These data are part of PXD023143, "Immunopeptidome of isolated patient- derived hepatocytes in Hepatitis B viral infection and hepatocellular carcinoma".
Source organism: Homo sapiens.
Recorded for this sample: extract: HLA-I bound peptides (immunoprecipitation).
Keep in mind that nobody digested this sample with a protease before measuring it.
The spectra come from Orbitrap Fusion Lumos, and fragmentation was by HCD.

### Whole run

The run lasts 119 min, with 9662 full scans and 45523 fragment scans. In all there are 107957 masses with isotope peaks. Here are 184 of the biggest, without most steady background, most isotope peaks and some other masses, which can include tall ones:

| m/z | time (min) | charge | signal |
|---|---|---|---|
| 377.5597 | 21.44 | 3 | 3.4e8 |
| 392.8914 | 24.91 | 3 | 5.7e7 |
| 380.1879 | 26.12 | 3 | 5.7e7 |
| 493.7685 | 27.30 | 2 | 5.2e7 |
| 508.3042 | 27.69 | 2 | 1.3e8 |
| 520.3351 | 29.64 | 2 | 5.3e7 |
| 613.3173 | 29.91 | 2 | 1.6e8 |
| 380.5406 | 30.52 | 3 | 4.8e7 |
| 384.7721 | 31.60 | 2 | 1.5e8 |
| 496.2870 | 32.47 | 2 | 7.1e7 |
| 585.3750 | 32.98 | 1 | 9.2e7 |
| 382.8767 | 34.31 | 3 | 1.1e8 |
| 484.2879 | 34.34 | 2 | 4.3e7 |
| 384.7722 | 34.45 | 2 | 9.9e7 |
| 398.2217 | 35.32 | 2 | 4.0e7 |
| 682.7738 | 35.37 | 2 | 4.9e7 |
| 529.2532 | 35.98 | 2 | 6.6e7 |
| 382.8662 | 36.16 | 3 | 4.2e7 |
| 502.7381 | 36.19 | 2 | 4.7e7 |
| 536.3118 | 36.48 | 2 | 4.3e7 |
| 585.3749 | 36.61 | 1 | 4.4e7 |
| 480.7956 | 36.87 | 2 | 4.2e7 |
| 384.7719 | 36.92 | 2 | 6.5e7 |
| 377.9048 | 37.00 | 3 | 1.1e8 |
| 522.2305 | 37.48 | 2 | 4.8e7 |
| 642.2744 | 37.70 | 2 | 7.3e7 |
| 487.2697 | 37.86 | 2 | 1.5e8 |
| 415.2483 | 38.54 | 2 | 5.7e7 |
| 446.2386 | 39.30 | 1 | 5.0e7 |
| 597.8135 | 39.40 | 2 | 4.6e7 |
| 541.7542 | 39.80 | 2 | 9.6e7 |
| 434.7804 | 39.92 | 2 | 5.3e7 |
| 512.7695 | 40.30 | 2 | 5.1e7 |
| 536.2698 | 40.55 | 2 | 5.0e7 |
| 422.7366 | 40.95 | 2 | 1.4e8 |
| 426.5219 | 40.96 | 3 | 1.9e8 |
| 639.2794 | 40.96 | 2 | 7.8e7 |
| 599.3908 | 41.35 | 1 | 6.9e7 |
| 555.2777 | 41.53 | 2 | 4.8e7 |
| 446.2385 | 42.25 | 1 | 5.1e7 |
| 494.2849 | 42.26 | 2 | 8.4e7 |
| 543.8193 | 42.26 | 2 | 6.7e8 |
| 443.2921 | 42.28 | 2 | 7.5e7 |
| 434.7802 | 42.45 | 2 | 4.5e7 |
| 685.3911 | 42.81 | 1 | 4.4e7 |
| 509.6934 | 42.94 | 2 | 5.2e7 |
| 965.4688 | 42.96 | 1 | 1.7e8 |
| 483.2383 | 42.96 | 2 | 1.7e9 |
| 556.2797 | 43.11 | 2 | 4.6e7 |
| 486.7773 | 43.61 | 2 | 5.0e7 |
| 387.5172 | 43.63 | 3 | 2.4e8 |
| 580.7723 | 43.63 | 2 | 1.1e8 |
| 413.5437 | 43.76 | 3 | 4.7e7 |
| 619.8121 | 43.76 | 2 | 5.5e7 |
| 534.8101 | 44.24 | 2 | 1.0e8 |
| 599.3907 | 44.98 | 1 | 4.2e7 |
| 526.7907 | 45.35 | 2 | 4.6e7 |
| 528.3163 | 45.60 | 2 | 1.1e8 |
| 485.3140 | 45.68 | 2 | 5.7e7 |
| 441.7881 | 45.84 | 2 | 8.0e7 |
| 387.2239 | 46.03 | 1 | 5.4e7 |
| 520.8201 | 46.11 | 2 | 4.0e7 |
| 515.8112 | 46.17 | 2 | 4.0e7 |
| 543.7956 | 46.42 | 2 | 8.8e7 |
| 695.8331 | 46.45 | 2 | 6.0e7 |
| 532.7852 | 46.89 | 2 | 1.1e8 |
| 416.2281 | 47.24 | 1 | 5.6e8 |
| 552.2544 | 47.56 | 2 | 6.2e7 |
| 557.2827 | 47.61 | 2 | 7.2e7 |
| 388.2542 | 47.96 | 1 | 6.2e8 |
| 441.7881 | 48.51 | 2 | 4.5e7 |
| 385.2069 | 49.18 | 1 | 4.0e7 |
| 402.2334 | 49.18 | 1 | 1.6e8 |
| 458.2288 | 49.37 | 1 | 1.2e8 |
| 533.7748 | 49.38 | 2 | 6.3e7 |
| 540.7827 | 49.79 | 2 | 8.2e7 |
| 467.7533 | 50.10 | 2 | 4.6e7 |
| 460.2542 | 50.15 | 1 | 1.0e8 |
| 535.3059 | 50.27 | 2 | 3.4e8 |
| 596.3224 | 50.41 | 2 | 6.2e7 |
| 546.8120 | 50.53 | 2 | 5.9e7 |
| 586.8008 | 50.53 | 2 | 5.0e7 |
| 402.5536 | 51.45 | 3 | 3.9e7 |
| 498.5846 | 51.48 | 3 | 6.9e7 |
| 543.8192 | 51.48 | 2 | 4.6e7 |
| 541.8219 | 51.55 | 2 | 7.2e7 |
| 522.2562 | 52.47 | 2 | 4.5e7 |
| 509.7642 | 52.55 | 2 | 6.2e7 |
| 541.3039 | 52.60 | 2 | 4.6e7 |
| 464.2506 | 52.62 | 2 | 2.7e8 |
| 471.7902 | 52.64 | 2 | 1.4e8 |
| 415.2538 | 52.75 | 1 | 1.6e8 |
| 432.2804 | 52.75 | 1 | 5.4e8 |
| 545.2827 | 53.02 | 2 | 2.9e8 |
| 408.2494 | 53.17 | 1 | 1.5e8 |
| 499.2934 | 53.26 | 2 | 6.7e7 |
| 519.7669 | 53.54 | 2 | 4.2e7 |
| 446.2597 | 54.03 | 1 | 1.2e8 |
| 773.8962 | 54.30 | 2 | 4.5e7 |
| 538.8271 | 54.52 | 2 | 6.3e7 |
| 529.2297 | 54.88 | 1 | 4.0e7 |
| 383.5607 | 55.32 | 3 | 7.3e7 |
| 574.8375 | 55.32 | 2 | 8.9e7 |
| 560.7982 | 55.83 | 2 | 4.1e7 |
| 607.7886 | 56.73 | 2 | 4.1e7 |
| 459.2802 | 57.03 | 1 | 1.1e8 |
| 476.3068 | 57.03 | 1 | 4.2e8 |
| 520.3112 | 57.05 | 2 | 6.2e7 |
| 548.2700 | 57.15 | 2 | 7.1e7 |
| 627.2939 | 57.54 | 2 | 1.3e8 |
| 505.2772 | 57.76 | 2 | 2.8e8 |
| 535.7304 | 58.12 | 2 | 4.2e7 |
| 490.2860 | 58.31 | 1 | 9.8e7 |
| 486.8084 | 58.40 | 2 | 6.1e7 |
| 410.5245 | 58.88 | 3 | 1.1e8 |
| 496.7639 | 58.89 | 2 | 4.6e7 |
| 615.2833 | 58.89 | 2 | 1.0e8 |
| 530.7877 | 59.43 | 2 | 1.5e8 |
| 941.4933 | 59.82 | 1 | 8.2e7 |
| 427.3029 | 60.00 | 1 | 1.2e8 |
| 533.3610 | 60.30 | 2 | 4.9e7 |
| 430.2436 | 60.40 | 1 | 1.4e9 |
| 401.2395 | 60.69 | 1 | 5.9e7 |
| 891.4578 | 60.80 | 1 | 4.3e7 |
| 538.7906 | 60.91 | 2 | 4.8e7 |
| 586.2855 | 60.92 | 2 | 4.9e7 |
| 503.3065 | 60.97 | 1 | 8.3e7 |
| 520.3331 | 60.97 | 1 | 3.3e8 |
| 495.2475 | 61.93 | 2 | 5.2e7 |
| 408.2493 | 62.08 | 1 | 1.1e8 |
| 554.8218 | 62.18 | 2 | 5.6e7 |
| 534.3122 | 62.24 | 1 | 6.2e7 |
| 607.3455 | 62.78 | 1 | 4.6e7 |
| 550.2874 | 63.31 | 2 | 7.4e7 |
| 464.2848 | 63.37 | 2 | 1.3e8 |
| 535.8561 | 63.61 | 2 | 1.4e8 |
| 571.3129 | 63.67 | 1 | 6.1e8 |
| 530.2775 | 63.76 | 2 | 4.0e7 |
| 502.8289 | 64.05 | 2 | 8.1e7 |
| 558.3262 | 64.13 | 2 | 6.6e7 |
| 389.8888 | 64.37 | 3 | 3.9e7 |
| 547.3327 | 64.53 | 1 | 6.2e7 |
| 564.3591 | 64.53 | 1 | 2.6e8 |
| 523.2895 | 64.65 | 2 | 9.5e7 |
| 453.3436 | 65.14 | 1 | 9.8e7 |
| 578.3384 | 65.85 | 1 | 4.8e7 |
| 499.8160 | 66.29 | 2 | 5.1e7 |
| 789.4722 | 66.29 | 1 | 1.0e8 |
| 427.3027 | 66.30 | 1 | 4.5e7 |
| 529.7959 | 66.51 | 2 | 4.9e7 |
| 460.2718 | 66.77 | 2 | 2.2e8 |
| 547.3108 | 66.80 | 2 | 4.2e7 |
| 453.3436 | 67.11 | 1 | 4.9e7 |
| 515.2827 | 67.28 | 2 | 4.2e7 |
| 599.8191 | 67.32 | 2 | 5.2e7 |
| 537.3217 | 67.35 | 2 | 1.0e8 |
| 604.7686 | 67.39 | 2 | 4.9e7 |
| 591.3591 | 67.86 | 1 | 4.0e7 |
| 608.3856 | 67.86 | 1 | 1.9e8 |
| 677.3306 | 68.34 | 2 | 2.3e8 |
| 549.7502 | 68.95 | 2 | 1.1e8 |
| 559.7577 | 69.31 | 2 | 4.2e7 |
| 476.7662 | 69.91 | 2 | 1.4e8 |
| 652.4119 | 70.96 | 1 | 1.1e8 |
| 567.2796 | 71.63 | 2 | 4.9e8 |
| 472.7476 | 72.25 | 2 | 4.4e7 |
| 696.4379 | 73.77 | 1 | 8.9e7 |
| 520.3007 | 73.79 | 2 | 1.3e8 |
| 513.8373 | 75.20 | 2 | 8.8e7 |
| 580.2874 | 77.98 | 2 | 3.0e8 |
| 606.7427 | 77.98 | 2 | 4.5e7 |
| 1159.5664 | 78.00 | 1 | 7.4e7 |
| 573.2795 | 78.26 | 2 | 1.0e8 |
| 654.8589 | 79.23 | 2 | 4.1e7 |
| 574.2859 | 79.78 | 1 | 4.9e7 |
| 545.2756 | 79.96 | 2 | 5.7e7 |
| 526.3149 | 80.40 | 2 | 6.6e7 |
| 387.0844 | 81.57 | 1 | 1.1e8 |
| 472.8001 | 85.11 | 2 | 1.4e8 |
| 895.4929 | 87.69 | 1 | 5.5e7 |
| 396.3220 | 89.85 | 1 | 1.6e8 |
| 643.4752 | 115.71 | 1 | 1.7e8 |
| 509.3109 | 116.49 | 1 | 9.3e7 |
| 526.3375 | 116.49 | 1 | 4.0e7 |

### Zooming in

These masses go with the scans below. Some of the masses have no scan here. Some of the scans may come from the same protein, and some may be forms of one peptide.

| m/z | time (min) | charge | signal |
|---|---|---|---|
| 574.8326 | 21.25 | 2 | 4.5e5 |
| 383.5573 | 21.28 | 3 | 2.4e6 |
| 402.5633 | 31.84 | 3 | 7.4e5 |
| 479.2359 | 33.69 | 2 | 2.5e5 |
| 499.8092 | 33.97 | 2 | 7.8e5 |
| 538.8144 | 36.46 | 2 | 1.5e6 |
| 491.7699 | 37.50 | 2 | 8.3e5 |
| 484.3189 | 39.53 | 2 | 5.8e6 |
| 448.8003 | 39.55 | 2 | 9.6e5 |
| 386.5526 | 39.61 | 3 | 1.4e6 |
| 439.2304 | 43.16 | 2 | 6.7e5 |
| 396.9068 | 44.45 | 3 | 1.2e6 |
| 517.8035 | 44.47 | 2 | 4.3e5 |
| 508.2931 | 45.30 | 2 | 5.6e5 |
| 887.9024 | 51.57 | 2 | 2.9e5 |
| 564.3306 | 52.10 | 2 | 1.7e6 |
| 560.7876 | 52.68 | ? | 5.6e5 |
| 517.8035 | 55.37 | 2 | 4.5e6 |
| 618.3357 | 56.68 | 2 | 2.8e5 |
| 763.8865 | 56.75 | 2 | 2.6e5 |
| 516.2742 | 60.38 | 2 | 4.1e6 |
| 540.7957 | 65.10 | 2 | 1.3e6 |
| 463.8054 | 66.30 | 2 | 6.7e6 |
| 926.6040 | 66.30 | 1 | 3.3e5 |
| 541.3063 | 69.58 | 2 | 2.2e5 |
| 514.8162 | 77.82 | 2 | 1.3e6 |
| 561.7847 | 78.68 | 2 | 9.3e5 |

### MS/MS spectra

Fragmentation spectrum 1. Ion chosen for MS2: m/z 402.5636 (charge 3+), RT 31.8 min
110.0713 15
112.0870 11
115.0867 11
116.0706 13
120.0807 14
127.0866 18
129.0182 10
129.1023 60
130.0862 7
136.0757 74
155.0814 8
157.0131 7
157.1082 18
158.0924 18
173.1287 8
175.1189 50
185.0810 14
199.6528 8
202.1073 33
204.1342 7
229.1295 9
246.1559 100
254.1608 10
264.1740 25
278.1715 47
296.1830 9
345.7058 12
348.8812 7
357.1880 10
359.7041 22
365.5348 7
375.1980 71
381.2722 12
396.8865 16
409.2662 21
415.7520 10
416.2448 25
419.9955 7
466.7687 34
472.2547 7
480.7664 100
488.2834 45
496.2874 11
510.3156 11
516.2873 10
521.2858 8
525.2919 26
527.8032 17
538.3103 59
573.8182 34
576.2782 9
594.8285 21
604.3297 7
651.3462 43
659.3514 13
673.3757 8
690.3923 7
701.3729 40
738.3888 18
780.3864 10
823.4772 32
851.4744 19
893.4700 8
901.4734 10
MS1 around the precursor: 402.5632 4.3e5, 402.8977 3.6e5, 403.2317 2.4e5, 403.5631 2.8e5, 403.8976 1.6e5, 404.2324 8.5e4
ID: RRIEYIEAR
How sure: confident
Lower-ranked matches: none
Protein: Protein BRICK1 (BRK1, Q8WUW1)
Ion assignments: 112.0870 -> imm(R-NH3), 136.0757 -> imm(Y), 157.1082 -> b2++, 158.0924 -> y1-NH3, 175.1189 -> y1, 229.1295 -> y2-NH3, 246.1559 -> y2, 278.1715 -> b4++, 296.1830 -> b2-NH3, 357.1880 -> y3-H2O, 359.7041 -> b5++, 375.1980 -> y3, 396.8865 -> precursor-NH3+++, 409.2662 -> b3-NH3, 416.2448 -> b6++, 472.2547 -> b7-NH3++, 480.7664 -> b7++, 488.2834 -> y4, 516.2873 -> b8++, 525.2919 -> y8++, 538.3103 -> b4-NH3, 651.3462 -> y5, 701.3729 -> b5-NH3, 780.3864 -> y6, 893.4700 -> y7

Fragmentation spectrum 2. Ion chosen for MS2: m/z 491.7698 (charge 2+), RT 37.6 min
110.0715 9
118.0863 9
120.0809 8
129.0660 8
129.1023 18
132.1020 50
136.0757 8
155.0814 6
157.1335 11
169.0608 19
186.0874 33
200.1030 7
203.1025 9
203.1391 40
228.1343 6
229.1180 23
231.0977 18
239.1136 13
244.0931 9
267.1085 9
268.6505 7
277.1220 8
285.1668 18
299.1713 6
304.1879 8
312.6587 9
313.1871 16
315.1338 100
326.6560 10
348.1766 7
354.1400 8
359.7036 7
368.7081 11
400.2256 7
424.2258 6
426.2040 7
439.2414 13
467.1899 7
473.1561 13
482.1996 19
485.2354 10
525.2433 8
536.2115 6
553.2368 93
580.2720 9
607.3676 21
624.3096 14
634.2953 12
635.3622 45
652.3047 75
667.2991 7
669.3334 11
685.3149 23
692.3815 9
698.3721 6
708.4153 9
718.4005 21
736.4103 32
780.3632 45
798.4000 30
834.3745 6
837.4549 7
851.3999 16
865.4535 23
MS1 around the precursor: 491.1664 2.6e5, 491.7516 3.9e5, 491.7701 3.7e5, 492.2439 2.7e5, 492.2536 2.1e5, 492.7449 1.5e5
ID: RQPGPVTEV
How sure: confident
Lower-ranked matches: none
Protein: AP-5 complex subunit zeta-1 (AP5Z1, O43299)
Ion assignments: 118.0863 -> y1, 229.1180 -> y2-H2O, 268.6505 -> b5++, 285.1668 -> b2, 348.1766 -> y3, 359.7036 -> b7-H2O++, 368.7081 -> b7++, 424.2258 -> b8-H2O++, 439.2414 -> b4, 607.3676 -> a6, 635.3622 -> b6, 698.3721 -> y7, 708.4153 -> a7, 718.4005 -> b7-H2O, 736.4103 -> b7, 837.4549 -> a8, 865.4535 -> b8
Likely interfering peptide: THDQAVQAL (2+), giving 132.1020 -> y1, 203.1391 -> y2, 239.1136 -> b2, 354.1400 -> b3, 482.1996 -> b4, 553.2368 -> b5, 652.3047 -> b6, 780.3632 -> b7, 851.3999 -> b8

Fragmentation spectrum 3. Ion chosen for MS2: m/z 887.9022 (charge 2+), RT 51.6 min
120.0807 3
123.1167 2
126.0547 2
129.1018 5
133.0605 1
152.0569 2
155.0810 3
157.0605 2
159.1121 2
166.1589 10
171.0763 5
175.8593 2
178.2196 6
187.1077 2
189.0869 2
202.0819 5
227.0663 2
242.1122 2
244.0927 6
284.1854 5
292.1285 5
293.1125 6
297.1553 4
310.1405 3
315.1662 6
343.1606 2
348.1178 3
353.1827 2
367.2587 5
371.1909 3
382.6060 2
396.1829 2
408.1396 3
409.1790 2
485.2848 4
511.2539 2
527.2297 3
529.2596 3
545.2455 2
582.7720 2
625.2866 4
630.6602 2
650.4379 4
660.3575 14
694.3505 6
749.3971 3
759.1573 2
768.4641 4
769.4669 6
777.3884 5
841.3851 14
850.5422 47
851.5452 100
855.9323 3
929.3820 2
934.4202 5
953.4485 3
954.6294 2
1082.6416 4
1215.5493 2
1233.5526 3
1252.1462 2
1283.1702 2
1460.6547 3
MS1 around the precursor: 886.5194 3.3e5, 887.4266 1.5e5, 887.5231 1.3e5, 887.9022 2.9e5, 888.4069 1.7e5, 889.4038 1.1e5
ID: NSIIEHM[Oxidation]PPESVDQY
How sure: probable
Lower-ranked matches: none
Protein: Exportin-2 (CSE1L, P55060)
Ion assignments: 202.0819 -> b2, 292.1285 -> y2-H2O, 293.1125 -> y2-NH3, 297.1553 -> b3-H2O, 310.1405 -> y2, 315.1662 -> b3, 408.1396 -> y3-NH3, 582.7720 -> b10++, 694.3505 -> b6, 777.3884 -> b7-CH4SO, 841.3851 -> b7, 934.4202 -> y8, 1233.5526 -> b11-H2O, 1460.6547 -> y12

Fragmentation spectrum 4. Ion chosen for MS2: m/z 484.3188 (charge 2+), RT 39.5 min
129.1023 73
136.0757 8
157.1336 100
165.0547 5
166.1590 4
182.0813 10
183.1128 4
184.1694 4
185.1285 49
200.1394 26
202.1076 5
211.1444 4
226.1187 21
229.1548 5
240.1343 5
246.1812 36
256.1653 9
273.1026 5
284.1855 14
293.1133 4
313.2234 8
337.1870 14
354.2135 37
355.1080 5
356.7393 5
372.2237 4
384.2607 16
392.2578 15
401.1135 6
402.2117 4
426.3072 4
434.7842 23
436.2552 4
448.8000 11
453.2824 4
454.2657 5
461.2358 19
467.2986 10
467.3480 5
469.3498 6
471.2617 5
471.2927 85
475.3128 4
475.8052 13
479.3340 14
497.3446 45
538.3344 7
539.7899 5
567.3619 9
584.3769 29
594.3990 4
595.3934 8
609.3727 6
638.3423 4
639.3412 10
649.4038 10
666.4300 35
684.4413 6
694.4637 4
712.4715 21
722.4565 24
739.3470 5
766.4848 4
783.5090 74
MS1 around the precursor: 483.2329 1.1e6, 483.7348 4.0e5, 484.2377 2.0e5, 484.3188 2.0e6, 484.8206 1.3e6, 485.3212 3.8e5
ID: ALAKIPQKV
How sure: confident
Lower-ranked matches: none
Protein: UDP-glucuronosyltransferase 2B10 (UGT2B10, P36537) (or a close relative)
Ion assignments: 157.1336 -> a2, 185.1285 -> b2, 200.1394 -> int. AK, 211.1444 -> int. IP, 226.1187 -> int. PQ, 229.1548 -> y2-NH3, 246.1812 -> y2, 256.1653 -> b3, 313.2234 -> int. LAK, 354.2135 -> int. PQK, 356.7393 -> y6++, 384.2607 -> b4, 392.2578 -> y7++, 426.3072 -> int. LAKI, 448.8000 -> y8++, 453.2824 -> y4-H2O, 454.2657 -> y4-NH3, 467.2986 -> int. KIPQ, 469.3498 -> a5, 471.2927 -> y4, 475.3128 -> precursor-H2O++, 475.8052 -> precursor-NH3++, 479.3340 -> b5-H2O, 497.3446 -> b5, 584.3769 -> y5, 594.3990 -> b6, 694.4637 -> a7, 712.4715 -> y6, 722.4565 -> b7, 766.4848 -> y7-NH3, 783.5090 -> y7

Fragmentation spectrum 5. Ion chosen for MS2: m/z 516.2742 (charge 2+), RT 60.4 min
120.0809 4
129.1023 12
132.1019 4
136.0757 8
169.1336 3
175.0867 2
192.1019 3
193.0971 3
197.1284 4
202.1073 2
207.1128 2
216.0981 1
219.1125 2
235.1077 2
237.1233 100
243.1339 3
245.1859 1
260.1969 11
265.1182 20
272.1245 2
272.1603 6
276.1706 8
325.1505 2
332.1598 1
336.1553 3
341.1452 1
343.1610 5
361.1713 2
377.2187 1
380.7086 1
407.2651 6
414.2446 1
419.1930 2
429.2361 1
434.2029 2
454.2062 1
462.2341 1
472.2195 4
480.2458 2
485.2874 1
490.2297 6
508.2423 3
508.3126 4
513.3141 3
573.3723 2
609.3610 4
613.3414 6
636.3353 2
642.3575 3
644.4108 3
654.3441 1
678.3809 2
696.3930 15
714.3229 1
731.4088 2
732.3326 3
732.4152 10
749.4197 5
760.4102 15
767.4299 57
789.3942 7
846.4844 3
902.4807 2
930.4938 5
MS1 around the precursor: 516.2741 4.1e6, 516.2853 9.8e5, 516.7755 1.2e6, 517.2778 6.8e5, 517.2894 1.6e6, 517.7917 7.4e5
ID: TYASTTFKL
How sure: confident
Lower-ranked matches: none
Protein: Transmembrane protein C1orf162 (C1orf162, Q8NEQ5)
Ion assignments: 120.0809 -> imm(F), 132.1019 -> y1, 136.0757 -> imm(Y), 207.1128 -> int. YA-CO, 235.1077 -> int. YA, 237.1233 -> a2, 260.1969 -> y2, 265.1182 -> b2, 276.1706 -> int. FK, 336.1553 -> b3, 361.1713 -> int. ASTT, 377.2187 -> int. TFK, 407.2651 -> y3, 508.3126 -> y4, 609.3610 -> y5, 678.3809 -> y6-H2O, 696.3930 -> y6, 749.4197 -> y7-H2O, 767.4299 -> y7, 930.4938 -> y8

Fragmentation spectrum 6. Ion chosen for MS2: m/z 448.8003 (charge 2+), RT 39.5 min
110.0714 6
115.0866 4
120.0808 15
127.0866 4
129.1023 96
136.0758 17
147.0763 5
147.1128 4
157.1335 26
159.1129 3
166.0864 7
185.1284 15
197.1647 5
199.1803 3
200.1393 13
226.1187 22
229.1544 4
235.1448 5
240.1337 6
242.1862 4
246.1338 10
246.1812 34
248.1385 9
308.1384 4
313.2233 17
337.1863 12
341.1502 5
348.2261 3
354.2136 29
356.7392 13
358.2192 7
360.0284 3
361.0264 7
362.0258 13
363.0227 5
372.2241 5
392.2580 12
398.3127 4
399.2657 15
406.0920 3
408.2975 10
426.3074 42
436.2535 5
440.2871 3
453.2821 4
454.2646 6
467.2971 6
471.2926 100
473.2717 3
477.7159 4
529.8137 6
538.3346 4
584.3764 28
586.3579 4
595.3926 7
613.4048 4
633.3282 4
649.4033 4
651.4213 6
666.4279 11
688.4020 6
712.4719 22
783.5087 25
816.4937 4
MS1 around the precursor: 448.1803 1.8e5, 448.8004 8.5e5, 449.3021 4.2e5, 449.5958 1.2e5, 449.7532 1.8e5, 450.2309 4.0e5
Compared with scan 4, this peptide measures about 71.04 Da lighter. Shared peaks include scan 4's y2, y4, y5, y6, y6++, y7 and y7++. Moved by the same mass: that scan's b3 to 185.1284 (b2 here), b4 to 313.2233 (b3 here), b5 to 426.3074 (b4 here), b7 to 651.4213 (b6 here).
ID: LAKIPQKV
How sure: probable
Lower-ranked matches: none
Protein: UDP-glucuronosyltransferase 2B10 (UGT2B10, P36537) (or a close relative)
Ion assignments: 157.1335 -> a2, 185.1284 -> b2, 200.1393 -> int. AK, 226.1187 -> int. PQ, 229.1544 -> y2-NH3, 242.1862 -> int. KI, 246.1812 -> y2, 313.2233 -> b3, 348.2261 -> y6-NH3++, 354.2136 -> int. PQK, 356.7392 -> y6++, 392.2580 -> y7++, 398.3127 -> a4, 408.2975 -> b4-H2O, 426.3074 -> b4, 440.2871 -> precursor-NH3++, 453.2821 -> y4-H2O, 454.2646 -> y4-NH3, 467.2971 -> int. KIPQ, 471.2926 -> y4, 584.3764 -> y5, 651.4213 -> b6, 712.4719 -> y6, 783.5087 -> y7

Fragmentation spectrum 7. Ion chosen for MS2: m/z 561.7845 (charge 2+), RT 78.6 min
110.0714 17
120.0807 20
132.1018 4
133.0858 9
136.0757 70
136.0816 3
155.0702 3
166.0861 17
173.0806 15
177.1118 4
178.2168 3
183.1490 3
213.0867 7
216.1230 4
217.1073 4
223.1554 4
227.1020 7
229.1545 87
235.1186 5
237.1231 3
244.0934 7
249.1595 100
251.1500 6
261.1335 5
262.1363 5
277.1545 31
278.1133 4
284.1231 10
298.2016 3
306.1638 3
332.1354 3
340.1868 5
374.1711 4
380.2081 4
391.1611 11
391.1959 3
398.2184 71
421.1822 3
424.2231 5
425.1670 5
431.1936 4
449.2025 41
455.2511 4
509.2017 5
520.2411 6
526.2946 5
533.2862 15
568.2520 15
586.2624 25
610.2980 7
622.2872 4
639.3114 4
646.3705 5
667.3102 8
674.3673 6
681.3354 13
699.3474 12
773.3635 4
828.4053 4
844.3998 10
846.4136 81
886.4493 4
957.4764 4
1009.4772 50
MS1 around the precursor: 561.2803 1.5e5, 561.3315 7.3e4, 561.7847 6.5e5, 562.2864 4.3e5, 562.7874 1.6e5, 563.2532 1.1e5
ID: IYFLHPDAF
How sure: confident
Lower-ranked matches: none
Protein: Toll-like receptor 5 (TLR5, O60602)
Ion assignments: 110.0714 -> imm(H), 120.0807 -> imm(F), 136.0757 -> imm(Y), 166.0861 -> y1, 213.0867 -> int. PD, 223.1554 -> int. LH-CO, 235.1186 -> int. HP, 237.1231 -> y2, 249.1595 -> a2, 251.1500 -> int. LH, 277.1545 -> b2, 284.1231 -> int. PDA, 398.2184 -> int. FLH, 421.1822 -> int. HPDA, 424.2231 -> b3, 431.1936 -> y4-H2O, 449.2025 -> y4, 568.2520 -> y5-H2O, 586.2624 -> y5, 646.3705 -> a5, 674.3673 -> b5, 681.3354 -> y6-H2O, 699.3474 -> y6, 828.4053 -> y7-H2O, 846.4136 -> y7, 886.4493 -> b7, 957.4764 -> b8, 1009.4772 -> y8

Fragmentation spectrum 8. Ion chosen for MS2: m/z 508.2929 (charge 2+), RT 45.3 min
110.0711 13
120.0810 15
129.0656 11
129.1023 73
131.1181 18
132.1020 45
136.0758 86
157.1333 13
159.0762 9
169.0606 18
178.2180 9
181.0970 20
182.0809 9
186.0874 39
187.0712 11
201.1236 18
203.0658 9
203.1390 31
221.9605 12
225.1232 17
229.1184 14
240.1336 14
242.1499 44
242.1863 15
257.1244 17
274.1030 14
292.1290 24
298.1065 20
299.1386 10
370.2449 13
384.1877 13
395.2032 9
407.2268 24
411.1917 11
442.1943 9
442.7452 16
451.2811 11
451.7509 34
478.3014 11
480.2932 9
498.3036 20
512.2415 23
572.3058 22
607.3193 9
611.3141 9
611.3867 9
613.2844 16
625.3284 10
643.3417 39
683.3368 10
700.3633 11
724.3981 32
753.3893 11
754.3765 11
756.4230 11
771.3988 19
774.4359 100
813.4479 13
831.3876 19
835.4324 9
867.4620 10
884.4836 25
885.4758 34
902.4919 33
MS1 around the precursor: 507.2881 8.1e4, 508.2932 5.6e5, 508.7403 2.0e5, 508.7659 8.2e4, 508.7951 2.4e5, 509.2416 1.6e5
ID: IQKQLSDAI
How sure: probable
Lower-ranked matches: none
Protein: Exportin-2 (CSE1L, P55060)
Ion assignments: 132.1020 -> y1, 203.1390 -> y2, 225.1232 -> b2-NH3, 242.1499 -> b2, 274.1030 -> int. SDA, 370.2449 -> b3, 407.2268 -> b7++, 442.7452 -> b8++, 451.7509 -> y8++, 480.2932 -> b4-H2O, 498.3036 -> b4, 611.3867 -> b5, 756.4230 -> y7-H2O, 774.4359 -> y7, 813.4479 -> b7, 867.4620 -> b8-NH3, 884.4836 -> b8, 885.4758 -> y8-NH3, 902.4919 -> y8

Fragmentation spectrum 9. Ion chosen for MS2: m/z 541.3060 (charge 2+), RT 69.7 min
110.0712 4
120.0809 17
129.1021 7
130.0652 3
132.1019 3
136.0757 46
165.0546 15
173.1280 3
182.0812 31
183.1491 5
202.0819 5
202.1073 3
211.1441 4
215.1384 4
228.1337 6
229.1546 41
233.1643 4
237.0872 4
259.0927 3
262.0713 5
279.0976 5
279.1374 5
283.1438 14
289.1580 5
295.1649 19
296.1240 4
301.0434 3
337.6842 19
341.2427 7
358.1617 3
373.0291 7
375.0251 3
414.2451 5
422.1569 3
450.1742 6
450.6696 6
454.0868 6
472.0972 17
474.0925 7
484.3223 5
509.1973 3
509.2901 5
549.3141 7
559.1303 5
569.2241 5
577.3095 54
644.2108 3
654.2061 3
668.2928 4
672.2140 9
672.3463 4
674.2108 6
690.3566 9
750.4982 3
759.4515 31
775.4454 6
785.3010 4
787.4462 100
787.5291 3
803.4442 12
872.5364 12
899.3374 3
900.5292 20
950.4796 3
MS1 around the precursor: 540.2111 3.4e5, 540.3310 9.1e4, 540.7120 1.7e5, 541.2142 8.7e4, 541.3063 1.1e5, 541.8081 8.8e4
ID: RSAVYPLLY
How sure: confident
Lower-ranked matches: none
Protein: Nuclear receptor corepressor 2 (NCOR2, Q9Y618)
Ion assignments: 136.0757 -> imm(Y), 182.0812 -> y1, 183.1491 -> int. PL-CO, 211.1441 -> int. PL, 289.1580 -> b5++, 295.1649 -> y2, 337.6842 -> b6++, 414.2451 -> b4, 549.3141 -> a5, 577.3095 -> b5, 759.4515 -> a7, 787.4462 -> b7, 872.5364 -> a8, 900.5292 -> b8

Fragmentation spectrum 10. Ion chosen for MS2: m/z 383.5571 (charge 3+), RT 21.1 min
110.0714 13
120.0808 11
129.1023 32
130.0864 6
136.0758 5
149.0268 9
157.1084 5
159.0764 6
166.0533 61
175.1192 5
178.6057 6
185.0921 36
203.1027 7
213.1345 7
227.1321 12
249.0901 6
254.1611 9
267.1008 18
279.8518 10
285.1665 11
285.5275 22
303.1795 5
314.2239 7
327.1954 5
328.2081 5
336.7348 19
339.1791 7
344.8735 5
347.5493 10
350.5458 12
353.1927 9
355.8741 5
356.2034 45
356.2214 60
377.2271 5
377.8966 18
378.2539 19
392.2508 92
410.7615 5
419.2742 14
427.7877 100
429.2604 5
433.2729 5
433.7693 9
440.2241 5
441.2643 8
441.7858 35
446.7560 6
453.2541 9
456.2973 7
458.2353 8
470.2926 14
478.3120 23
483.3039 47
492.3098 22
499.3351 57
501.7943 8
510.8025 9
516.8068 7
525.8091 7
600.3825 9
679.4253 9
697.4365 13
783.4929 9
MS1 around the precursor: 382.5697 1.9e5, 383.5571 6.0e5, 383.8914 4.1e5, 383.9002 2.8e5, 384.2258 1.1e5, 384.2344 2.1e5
ID: RRKTLQVTM[Oxidation]
How sure: confident
Lower-ranked matches: none
Protein: Tudor domain-containing protein 3 (TDRD3, Q9H7E2)
Ion assignments: 157.1084 -> b2++, 166.0533 -> y1, 203.1027 -> y2-CH4SO, 249.0901 -> y2-H2O, 267.1008 -> y2, 392.2508 -> b6++, 433.2729 -> b7-NH3++, 441.7858 -> b7++, 483.3039 -> b8-H2O++, 492.3098 -> b8++, 499.3351 -> int. RKTL, 783.4929 -> b6

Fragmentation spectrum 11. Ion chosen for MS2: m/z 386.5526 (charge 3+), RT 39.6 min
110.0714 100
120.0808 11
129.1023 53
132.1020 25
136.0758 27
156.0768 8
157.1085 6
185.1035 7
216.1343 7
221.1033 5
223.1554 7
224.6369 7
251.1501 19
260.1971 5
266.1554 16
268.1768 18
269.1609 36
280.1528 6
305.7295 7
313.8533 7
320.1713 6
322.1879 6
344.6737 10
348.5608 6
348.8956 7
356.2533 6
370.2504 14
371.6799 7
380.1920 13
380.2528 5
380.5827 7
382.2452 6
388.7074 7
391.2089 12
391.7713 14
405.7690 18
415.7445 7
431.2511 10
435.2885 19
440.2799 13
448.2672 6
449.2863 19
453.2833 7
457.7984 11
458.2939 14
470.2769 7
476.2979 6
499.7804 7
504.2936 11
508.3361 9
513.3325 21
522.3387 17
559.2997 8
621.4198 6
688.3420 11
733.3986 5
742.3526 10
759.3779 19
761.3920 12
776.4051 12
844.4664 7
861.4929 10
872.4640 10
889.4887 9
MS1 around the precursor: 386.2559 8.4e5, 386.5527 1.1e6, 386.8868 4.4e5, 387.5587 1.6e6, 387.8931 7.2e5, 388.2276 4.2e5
ID: KRYQEALHL
How sure: confident
Lower-ranked matches: none
Protein: 26S proteasome non-ATPase regulatory subunit 11 (PSMD11, O00231)
Ion assignments: 110.0714 -> imm(H), 132.1020 -> y1, 136.0758 -> imm(Y), 224.6369 -> b3++, 251.1501 -> y2-H2O, 268.1768 -> b2-NH3, 269.1609 -> y2, 280.1528 -> b4-NH3++, 320.1713 -> int. RY, 322.1879 -> int. ALH, 344.6737 -> b5-NH3++, 380.1920 -> b6-NH3++, 382.2452 -> y3, 388.7074 -> b6++, 448.2672 -> b3, 453.2833 -> y4, 559.2997 -> b4-NH3, 688.3420 -> b5-NH3, 759.3779 -> b6-NH3, 776.4051 -> b6, 861.4929 -> a7, 872.4640 -> b7-NH3, 889.4887 -> b7

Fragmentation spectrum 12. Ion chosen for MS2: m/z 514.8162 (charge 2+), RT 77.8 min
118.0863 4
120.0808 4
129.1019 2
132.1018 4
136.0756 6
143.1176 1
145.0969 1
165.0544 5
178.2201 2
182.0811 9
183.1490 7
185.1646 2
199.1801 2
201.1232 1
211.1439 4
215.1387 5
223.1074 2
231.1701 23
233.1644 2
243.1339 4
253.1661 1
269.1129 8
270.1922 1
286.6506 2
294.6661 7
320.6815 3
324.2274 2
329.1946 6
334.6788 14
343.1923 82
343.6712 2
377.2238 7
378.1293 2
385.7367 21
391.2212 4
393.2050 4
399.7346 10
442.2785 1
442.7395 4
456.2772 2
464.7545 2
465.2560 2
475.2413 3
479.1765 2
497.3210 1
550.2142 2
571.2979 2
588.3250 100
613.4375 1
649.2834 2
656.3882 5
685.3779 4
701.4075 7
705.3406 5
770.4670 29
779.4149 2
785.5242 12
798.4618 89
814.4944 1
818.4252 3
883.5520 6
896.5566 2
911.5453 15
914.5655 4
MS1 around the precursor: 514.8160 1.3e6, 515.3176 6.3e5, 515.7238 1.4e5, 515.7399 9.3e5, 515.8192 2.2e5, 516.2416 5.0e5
ID: TLLLEDILV
How sure: confident
Lower-ranked matches: none
Protein: Rho guanine nucleotide exchange factor 12 (ARHGEF12, Q9NZN5)
Ion assignments: 118.0863 -> y1, 215.1387 -> b2, 231.1701 -> y2, 588.3250 -> y5, 685.3779 -> b6, 701.4075 -> y6, 770.4670 -> a7, 798.4618 -> b7, 814.4944 -> y7, 883.5520 -> a8, 911.5453 -> b8
Likely interfering peptide: LETALRLVL (2+), giving 132.1018 -> y1, 243.1339 -> b2, 613.4375 -> y5, 785.5242 -> y7, 896.5566 -> b8, 914.5655 -> y8

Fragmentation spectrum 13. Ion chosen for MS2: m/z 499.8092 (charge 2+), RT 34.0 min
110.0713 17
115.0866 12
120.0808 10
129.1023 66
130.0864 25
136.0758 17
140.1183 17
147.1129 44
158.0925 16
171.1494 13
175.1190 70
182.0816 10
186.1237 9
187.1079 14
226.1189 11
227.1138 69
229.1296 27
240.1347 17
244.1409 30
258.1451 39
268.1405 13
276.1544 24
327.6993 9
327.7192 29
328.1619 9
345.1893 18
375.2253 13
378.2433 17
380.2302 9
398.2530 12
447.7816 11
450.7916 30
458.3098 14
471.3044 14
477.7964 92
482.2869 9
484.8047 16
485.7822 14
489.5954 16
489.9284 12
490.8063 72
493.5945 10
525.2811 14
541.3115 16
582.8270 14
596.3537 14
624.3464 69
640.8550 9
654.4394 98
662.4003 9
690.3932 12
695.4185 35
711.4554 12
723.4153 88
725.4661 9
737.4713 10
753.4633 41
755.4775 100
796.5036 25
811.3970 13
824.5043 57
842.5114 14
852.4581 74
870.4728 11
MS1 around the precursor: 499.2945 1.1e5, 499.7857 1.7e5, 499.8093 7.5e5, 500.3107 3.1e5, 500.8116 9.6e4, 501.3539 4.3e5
ID: SRTPVLVAR
How sure: confident
Lower-ranked matches: none
Protein: Kinase D-interacting substrate of 220 kDa (KIDINS220, Q9ULH0)
Ion assignments: 158.0925 -> y1-NH3, 175.1190 -> y1, 227.1138 -> b2-NH3, 229.1296 -> y2-NH3, 244.1409 -> b2, 327.6993 -> b6++, 327.7192 -> y6++, 328.1619 -> b3-NH3, 345.1893 -> b3, 378.2433 -> y7++, 447.7816 -> y8-NH3++, 458.3098 -> y4, 490.8063 -> precursor-H2O++, 541.3115 -> b5, 725.4661 -> a7, 737.4713 -> y7-H2O, 753.4633 -> b7, 755.4775 -> y7, 796.5036 -> a8, 824.5043 -> b8

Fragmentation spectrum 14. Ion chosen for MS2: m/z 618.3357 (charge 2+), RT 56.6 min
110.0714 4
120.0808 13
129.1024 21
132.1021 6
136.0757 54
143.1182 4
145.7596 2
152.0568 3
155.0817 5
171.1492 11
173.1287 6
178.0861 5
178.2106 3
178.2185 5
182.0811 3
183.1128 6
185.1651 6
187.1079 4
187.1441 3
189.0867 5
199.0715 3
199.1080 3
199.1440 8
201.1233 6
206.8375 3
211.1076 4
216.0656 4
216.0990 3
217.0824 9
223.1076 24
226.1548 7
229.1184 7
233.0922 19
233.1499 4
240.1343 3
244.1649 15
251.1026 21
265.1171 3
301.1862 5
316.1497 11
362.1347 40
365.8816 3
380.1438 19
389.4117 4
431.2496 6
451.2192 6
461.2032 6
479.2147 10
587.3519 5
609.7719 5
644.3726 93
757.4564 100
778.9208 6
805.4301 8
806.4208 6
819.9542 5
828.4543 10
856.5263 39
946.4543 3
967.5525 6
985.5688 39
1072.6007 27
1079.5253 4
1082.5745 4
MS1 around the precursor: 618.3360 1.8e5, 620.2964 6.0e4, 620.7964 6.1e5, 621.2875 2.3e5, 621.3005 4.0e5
ID: YSEVLGRPTTL
How sure: confident
Lower-ranked matches: none
Protein: UDP-glucuronosyltransferase 2B10 (UGT2B10, P36537) (or a close relative)
Ion assignments: 132.1021 -> y1, 136.0757 -> imm(Y), 189.0867 -> int. SE-CO, 199.0715 -> int. SE-H2O, 199.1080 -> int. PT, 201.1233 -> int. EV-CO, 211.1076 -> int. EV-H2O, 217.0824 -> int. SE, 223.1076 -> a2, 229.1184 -> int. EV, 233.0922 -> b2-H2O, 233.1499 -> y2, 251.1026 -> b2, 316.1497 -> int. SEV, 362.1347 -> b3-H2O, 380.1438 -> b3, 431.2496 -> y4, 451.2192 -> a4, 461.2032 -> b4-H2O, 479.2147 -> b4, 587.3519 -> y5, 644.3726 -> y6, 757.4564 -> y7, 856.5263 -> y8, 967.5525 -> y9-H2O, 985.5688 -> y9, 1072.6007 -> y10

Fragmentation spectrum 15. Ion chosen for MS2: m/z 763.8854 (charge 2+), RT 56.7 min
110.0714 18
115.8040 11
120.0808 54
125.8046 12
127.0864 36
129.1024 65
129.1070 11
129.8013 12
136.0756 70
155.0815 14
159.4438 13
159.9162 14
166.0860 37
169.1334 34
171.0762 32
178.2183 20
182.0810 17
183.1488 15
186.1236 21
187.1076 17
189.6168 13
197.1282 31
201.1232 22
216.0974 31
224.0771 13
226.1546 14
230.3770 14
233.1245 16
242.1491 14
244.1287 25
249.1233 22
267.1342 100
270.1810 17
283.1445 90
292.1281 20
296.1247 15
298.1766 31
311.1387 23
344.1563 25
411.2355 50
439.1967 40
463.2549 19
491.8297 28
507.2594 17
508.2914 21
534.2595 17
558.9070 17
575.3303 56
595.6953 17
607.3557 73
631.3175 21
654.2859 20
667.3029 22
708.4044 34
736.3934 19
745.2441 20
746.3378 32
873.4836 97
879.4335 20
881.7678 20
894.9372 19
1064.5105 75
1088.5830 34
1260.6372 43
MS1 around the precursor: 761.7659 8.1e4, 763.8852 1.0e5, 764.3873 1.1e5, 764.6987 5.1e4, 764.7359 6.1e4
ID: FYQSQPKNAPVTF
How sure: confident
Lower-ranked matches: none
Protein: STING ER exit protein (STEEP1, Q9H5V9)
Ion assignments: 120.0808 -> imm(F), 136.0756 -> imm(Y), 166.0860 -> y1, 169.1334 -> int. PV-CO, 197.1282 -> int. PV, 201.1232 -> int. VT, 216.0974 -> int. QS, 226.1546 -> int. PK, 249.1233 -> y2-H2O, 267.1342 -> y2, 283.1445 -> a2, 292.1281 -> int. YQ, 298.1766 -> int. PVT, 311.1387 -> b2, 344.1563 -> int. QSQ, 411.2355 -> int. PKNA, 439.1967 -> b3, 463.2549 -> y4, 607.3557 -> int. PKNAPV, 654.2859 -> b5, 873.4836 -> y8, 879.4335 -> b7, 1064.5105 -> b9, 1088.5830 -> y10, 1260.6372 -> b11

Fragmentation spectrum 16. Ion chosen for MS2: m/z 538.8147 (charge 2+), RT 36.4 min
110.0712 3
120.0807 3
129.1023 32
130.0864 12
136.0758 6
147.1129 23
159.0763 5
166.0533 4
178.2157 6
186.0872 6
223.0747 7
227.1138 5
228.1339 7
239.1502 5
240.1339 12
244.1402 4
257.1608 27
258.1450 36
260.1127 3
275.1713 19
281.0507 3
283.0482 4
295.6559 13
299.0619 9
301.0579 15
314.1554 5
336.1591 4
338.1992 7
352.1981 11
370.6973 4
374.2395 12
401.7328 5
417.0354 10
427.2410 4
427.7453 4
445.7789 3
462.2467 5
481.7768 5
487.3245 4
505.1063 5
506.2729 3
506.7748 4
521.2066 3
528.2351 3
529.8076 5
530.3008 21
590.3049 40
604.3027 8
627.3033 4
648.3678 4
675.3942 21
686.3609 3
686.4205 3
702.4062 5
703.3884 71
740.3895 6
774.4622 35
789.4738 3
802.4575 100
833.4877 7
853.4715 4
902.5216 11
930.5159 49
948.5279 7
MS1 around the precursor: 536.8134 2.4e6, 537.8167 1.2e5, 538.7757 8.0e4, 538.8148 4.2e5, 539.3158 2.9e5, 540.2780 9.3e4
ID: SRFAQIVQK
How sure: confident
Lower-ranked matches: none
Protein: Mitochondrial import inner membrane translocase subunit Tim8 B (TIMM8B, Q9Y5J9)
Ion assignments: 120.0807 -> imm(F), 129.1023 -> y1-H2O, 130.0864 -> y1-NH3, 147.1129 -> y1, 227.1138 -> b2-NH3, 228.1339 -> int. VQ, 244.1402 -> b2, 257.1608 -> y2-H2O, 258.1450 -> y2-NH3, 275.1713 -> y2, 295.6559 -> b5++, 352.1981 -> b6++, 374.2395 -> y3, 401.7328 -> b7++, 462.2467 -> b4, 487.3245 -> y4, 529.8076 -> precursor-H2O++, 530.3008 -> precursor-NH3++, 590.3049 -> b5, 675.3942 -> a6, 686.3609 -> b6-NH3, 686.4205 -> y6, 703.3884 -> b6, 774.4622 -> a7, 802.4575 -> b7, 833.4877 -> y7, 902.5216 -> a8, 930.5159 -> b8

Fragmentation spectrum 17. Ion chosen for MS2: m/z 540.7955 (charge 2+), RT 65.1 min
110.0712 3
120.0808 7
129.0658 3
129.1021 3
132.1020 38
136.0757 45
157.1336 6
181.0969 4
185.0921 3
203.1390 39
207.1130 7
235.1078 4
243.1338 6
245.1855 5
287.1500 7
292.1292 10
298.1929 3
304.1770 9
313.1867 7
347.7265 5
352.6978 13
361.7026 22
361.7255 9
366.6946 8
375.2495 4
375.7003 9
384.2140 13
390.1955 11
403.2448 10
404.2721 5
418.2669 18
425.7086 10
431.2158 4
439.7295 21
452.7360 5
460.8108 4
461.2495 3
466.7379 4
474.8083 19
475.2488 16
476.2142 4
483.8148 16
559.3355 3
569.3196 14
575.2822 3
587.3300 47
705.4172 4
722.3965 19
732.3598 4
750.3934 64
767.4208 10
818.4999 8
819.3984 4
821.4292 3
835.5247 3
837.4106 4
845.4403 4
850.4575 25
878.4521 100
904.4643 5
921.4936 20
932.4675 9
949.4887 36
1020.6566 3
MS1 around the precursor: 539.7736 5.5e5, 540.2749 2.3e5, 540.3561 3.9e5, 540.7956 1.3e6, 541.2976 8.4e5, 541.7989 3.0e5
ID: FRVPSYQAL
How sure: confident
Lower-ranked matches: none
Protein: Collagen alpha-1(VI) chain (COL6A1, P12109)
Ion assignments: 120.0808 -> imm(F), 132.1020 -> y1, 136.0757 -> imm(Y), 185.0921 -> int. PS, 203.1390 -> y2, 287.1500 -> b2-NH3, 292.1292 -> int. YQ, 304.1770 -> b2, 313.1867 -> y3-H2O, 366.6946 -> b6-H2O++, 375.2495 -> a3, 375.7003 -> b6++, 403.2448 -> b3, 431.2158 -> b7-NH3++, 439.7295 -> b7++, 466.7379 -> b8-NH3++, 475.2488 -> b8++, 476.2142 -> int. PSYQ, 559.3355 -> a5, 569.3196 -> b5-H2O, 587.3300 -> b5, 722.3965 -> a6, 750.3934 -> b6, 850.4575 -> a7, 878.4521 -> b7, 921.4936 -> a8, 932.4675 -> b8-NH3, 949.4887 -> b8

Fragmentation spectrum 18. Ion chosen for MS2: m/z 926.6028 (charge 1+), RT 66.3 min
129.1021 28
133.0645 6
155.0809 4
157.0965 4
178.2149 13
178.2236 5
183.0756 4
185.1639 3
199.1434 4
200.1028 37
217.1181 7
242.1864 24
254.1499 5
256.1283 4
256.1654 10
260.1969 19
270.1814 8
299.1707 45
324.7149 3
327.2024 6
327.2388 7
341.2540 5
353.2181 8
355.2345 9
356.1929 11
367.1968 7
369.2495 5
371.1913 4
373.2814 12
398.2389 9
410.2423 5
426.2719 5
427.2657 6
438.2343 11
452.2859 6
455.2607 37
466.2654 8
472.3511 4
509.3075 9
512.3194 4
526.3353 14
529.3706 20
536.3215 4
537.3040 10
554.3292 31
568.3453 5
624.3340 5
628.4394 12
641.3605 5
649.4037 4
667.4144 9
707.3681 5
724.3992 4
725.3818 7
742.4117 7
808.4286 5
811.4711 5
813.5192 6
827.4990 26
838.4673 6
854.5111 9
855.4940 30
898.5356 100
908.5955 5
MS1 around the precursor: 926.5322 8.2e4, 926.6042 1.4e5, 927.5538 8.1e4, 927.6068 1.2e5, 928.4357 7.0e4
ID: AQVVGVLKI
How sure: confident
Lower-ranked matches: none
Protein: F-actin-capping protein subunit alpha-1 (CAPZA1, P52907)
Ion assignments: 200.1028 -> b2, 242.1864 -> y2-H2O, 256.1654 -> int. VVG, 260.1969 -> y2, 270.1814 -> int. GVL, 299.1707 -> b3, 327.2024 -> int. QVV, 341.2540 -> int. VLK, 355.2345 -> int. VVGV, 369.2495 -> int. VGVL, 373.2814 -> y3, 398.2389 -> b4, 427.2657 -> a5, 438.2343 -> b5-NH3, 455.2607 -> b5, 472.3511 -> y4, 526.3353 -> a6, 529.3706 -> y5, 536.3215 -> b6-H2O, 537.3040 -> b6-NH3, 554.3292 -> b6, 628.4394 -> y6, 649.4037 -> b7-H2O, 667.4144 -> b7, 908.5955 -> precursor-H2O

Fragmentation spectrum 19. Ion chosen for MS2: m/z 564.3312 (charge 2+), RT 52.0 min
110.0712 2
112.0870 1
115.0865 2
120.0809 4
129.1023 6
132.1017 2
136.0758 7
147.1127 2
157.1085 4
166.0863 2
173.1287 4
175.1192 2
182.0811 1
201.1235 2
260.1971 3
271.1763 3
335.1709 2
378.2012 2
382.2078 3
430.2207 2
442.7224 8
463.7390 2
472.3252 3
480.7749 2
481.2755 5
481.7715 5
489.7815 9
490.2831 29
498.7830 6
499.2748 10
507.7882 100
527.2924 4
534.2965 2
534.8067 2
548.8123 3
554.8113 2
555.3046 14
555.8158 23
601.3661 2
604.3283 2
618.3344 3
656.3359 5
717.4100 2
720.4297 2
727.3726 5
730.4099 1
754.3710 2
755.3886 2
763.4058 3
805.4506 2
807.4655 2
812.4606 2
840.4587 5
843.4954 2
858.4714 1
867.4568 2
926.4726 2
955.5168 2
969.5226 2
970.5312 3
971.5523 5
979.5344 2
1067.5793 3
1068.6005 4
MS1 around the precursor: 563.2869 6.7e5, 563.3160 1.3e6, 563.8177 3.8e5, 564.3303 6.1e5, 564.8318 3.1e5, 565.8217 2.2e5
ID: RQLEEALRI
How sure: confident
Lower-ranked matches: none
Protein: Centrosome-associated protein CEP250 (CEP250, Q9BV73)
Ion assignments: 112.0870 -> imm(R-NH3), 132.1017 -> y1, 271.1763 -> y2-NH3, 472.3252 -> y4, 489.7815 -> b8-H2O++, 498.7830 -> b8++, 527.2924 -> b4, 555.8158 -> precursor-NH3++, 601.3661 -> y5, 656.3359 -> b5, 727.3726 -> b6, 730.4099 -> y6, 812.4606 -> a7, 840.4587 -> b7, 843.4954 -> y7, 971.5523 -> y8, 979.5344 -> b8-NH3

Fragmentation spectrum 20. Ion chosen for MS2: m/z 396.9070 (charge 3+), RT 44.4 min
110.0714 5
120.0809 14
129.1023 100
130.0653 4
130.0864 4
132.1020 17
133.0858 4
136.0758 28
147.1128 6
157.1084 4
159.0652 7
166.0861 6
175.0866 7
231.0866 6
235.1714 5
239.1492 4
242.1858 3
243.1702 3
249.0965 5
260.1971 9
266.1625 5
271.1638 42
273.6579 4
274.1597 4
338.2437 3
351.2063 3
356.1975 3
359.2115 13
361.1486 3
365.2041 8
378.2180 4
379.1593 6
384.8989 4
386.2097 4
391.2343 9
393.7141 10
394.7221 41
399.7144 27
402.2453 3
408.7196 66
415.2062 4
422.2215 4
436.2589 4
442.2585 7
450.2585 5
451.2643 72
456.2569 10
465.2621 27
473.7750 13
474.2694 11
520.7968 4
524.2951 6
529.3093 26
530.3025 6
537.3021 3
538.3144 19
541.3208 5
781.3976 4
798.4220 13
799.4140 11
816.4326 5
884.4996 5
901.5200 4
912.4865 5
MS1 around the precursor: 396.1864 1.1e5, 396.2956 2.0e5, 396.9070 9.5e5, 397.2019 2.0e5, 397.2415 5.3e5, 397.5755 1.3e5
ID: RRLDTSSLKL
How sure: confident
Lower-ranked matches: none
Protein: Rho guanine nucleotide exchange factor 12 (ARHGEF12, Q9NZN5)
Ion assignments: 132.1020 -> y1, 157.1084 -> b2++, 242.1858 -> y2-H2O, 243.1702 -> y2-NH3, 260.1971 -> y2, 271.1638 -> b4++, 356.1975 -> b6-H2O++, 365.2041 -> b6++, 391.2343 -> precursor-NH3+++, 399.7144 -> b7-H2O++, 408.7196 -> b7++, 456.2569 -> b8-H2O++, 465.2621 -> b8++, 520.7968 -> b9-NH3++, 524.2951 -> b4-NH3, 529.3093 -> b9++, 541.3208 -> b4, 798.4220 -> b7-H2O, 816.4326 -> b7, 912.4865 -> b8-NH3

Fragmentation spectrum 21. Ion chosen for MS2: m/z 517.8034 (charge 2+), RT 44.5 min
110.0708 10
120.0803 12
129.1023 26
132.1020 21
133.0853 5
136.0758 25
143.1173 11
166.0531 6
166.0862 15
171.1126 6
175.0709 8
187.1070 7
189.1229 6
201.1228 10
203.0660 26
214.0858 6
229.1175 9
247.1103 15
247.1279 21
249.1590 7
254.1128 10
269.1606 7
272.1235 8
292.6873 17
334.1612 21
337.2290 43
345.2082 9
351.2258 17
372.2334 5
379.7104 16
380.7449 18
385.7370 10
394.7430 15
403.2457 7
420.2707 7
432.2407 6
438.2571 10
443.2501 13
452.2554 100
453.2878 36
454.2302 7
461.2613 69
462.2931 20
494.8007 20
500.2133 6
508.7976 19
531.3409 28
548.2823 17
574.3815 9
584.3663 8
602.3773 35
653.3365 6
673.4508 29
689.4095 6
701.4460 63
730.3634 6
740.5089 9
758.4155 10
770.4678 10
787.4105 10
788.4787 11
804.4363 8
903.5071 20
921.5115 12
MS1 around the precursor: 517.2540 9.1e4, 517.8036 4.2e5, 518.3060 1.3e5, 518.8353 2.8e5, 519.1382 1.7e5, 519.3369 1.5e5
ID: RVFKAVSDI
How sure: confident
Lower-ranked matches: none
Protein: Fermitin family homolog 2 (FERMT2, Q96AC1)
Ion assignments: 120.0803 -> imm(F), 132.1020 -> y1, 143.1173 -> int. AV-CO, 171.1126 -> int. AV, 175.0709 -> int. SD-CO, 187.1070 -> int. VS, 203.0660 -> int. SD, 229.1175 -> y2-H2O, 247.1279 -> y2, 292.6873 -> b5-H2O++, 334.1612 -> y3, 351.2258 -> b6++, 385.7370 -> b7-H2O++, 394.7430 -> b7++, 403.2457 -> b3, 443.2501 -> b8-H2O++, 452.2554 -> b8++, 508.7976 -> precursor-H2O++, 531.3409 -> b4, 574.3815 -> a5, 584.3663 -> b5-H2O, 602.3773 -> b5, 673.4508 -> a6, 701.4460 -> b6, 770.4678 -> b7-H2O, 788.4787 -> b7, 903.5071 -> b8

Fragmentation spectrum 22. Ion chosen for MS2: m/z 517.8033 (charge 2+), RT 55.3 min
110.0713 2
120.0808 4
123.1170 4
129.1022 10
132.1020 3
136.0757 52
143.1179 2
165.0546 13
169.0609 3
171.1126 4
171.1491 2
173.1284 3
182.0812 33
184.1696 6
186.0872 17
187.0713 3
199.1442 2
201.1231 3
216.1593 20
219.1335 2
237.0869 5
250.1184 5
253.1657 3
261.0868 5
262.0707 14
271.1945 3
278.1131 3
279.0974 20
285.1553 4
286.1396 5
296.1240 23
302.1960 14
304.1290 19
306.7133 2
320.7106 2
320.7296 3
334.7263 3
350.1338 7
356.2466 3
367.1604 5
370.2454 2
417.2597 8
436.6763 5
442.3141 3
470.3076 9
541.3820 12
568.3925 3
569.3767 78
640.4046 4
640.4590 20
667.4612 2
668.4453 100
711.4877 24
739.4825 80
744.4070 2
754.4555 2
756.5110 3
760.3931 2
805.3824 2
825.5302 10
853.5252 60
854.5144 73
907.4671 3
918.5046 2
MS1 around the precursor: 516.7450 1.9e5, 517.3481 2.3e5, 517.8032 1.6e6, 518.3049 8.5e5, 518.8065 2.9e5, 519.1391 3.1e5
ID: LRSIVVANY
How sure: confident
Lower-ranked matches: none
Protein: 4-hydroxyphenylpyruvate dioxygenase (HPD, P32754)
Ion assignments: 136.0757 -> imm(Y), 143.1179 -> int. VA-CO, 171.1126 -> int. VA, 171.1491 -> int. VV-CO, 173.1284 -> int. SI-CO, 182.0812 -> y1, 186.0872 -> int. AN, 199.1442 -> int. VV, 201.1231 -> int. SI, 253.1657 -> b2-NH3, 278.1131 -> y2-H2O, 279.0974 -> y2-NH3, 285.1553 -> int. VAN, 296.1240 -> y2, 334.7263 -> b6++, 350.1338 -> y3-NH3, 367.1604 -> y3, 370.2454 -> b7++, 442.3141 -> a4, 470.3076 -> b4, 541.3820 -> a5, 569.3767 -> b5, 668.4453 -> b6, 711.4877 -> a7, 739.4825 -> b7, 825.5302 -> a8, 853.5252 -> b8

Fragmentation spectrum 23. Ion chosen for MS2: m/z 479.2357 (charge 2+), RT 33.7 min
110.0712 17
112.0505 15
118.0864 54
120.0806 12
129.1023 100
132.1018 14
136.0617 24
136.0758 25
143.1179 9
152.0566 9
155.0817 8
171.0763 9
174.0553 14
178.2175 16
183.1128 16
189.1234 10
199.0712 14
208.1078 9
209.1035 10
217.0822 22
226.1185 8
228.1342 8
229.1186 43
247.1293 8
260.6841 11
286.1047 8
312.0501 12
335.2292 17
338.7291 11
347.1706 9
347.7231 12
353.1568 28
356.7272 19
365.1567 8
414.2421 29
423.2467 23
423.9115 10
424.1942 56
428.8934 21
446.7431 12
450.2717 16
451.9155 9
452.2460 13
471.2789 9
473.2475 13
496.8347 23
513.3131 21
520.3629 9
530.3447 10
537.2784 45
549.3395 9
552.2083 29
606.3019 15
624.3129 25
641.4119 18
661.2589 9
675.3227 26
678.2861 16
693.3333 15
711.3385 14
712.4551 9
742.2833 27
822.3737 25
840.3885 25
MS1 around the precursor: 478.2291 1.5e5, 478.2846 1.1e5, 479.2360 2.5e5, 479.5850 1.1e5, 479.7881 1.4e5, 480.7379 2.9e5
ID: SQHALSSEV
How sure: confident
Lower-ranked matches: none
Protein: Myomesin-1 (MYOM1, P52179)
Ion assignments: 110.0712 -> imm(H), 118.0864 -> y1, 199.0712 -> b2-NH3, 229.1186 -> y2-H2O, 247.1293 -> y2, 347.1706 -> b7-H2O++, 353.1568 -> b3, 424.1942 -> b4, 537.2784 -> b5, 606.3019 -> b6-H2O, 624.3129 -> b6, 693.3333 -> b7-H2O, 711.3385 -> b7, 822.3737 -> b8-H2O, 840.3885 -> b8

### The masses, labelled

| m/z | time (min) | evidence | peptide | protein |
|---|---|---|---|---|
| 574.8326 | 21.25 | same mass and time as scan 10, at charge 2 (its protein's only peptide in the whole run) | RRKTLQVTM[Oxidation] | TDRD3 (rests on one peptide) |
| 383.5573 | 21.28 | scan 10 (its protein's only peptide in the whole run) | RRKTLQVTM[Oxidation] | TDRD3 (rests on one peptide) |
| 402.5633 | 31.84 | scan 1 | RRIEYIEAR | BRK1 |
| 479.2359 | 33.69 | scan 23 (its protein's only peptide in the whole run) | SQHALSSEV | MYOM1 (rests on one peptide) |
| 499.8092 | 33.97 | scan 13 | SRTPVLVAR | KIDINS220 |
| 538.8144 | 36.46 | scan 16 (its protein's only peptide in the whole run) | SRFAQIVQK | TIMM8B (rests on one peptide) |
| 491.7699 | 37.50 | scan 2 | RQPGPVTEV | AP5Z1 |
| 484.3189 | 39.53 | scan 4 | ALAKIPQKV | UGT2B10 (or a close relative) |
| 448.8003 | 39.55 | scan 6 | LAKIPQKV | UGT2B10 (or a close relative) |
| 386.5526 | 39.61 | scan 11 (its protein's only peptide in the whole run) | KRYQEALHL | PSMD11 (rests on one peptide) |
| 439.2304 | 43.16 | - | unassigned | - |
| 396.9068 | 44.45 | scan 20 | RRLDTSSLKL | ARHGEF12 |
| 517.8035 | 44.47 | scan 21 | RVFKAVSDI | FERMT2 |
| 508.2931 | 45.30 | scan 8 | IQKQLSDAI | CSE1L |
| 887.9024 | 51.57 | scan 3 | NSIIEHM[Oxidation]PPESVDQY | CSE1L |
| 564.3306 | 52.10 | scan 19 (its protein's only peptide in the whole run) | RQLEEALRI | CEP250 (rests on one peptide) |
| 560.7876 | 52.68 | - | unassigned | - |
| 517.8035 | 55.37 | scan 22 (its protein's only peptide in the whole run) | LRSIVVANY | HPD (rests on one peptide) |
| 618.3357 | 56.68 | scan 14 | YSEVLGRPTTL | UGT2B10 (or a close relative) |
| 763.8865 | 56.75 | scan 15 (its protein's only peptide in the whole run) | FYQSQPKNAPVTF | STEEP1 (rests on one peptide) |
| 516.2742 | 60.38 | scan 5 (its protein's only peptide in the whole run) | TYASTTFKL | C1orf162 (rests on one peptide) |
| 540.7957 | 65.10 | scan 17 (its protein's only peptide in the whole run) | FRVPSYQAL | COL6A1 (rests on one peptide) |
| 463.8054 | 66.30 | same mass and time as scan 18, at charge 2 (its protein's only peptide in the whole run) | AQVVGVLKI | CAPZA1 (rests on one peptide) |
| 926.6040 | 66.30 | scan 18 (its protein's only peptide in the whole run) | AQVVGVLKI | CAPZA1 (rests on one peptide) |
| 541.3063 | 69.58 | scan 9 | RSAVYPLLY | NCOR2 |
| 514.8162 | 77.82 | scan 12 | TLLLEDILV | ARHGEF12 |
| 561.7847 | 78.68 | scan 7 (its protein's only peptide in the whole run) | IYFLHPDAF | TLR5 (rests on one peptide) |

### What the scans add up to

- Scans 3 and 8: 2 peptides of Exportin-2 (CSE1L, P55060). These scans cover residues 107-115 and 752-766 of its 971 residues.
- Scans 4, 6 and 14: 3 peptides of UDP-glucuronosyltransferase 2B10 (UGT2B10, P36537). These scans cover residues 235-245 and 326-334 of its 528 residues. Each could also come from a close relative.
- Scans 12 and 20: 2 peptides of Rho guanine nucleotide exchange factor 12 (ARHGEF12, Q9NZN5). These scans cover residues 992-1001 and 1040-1048 of its 1544 residues.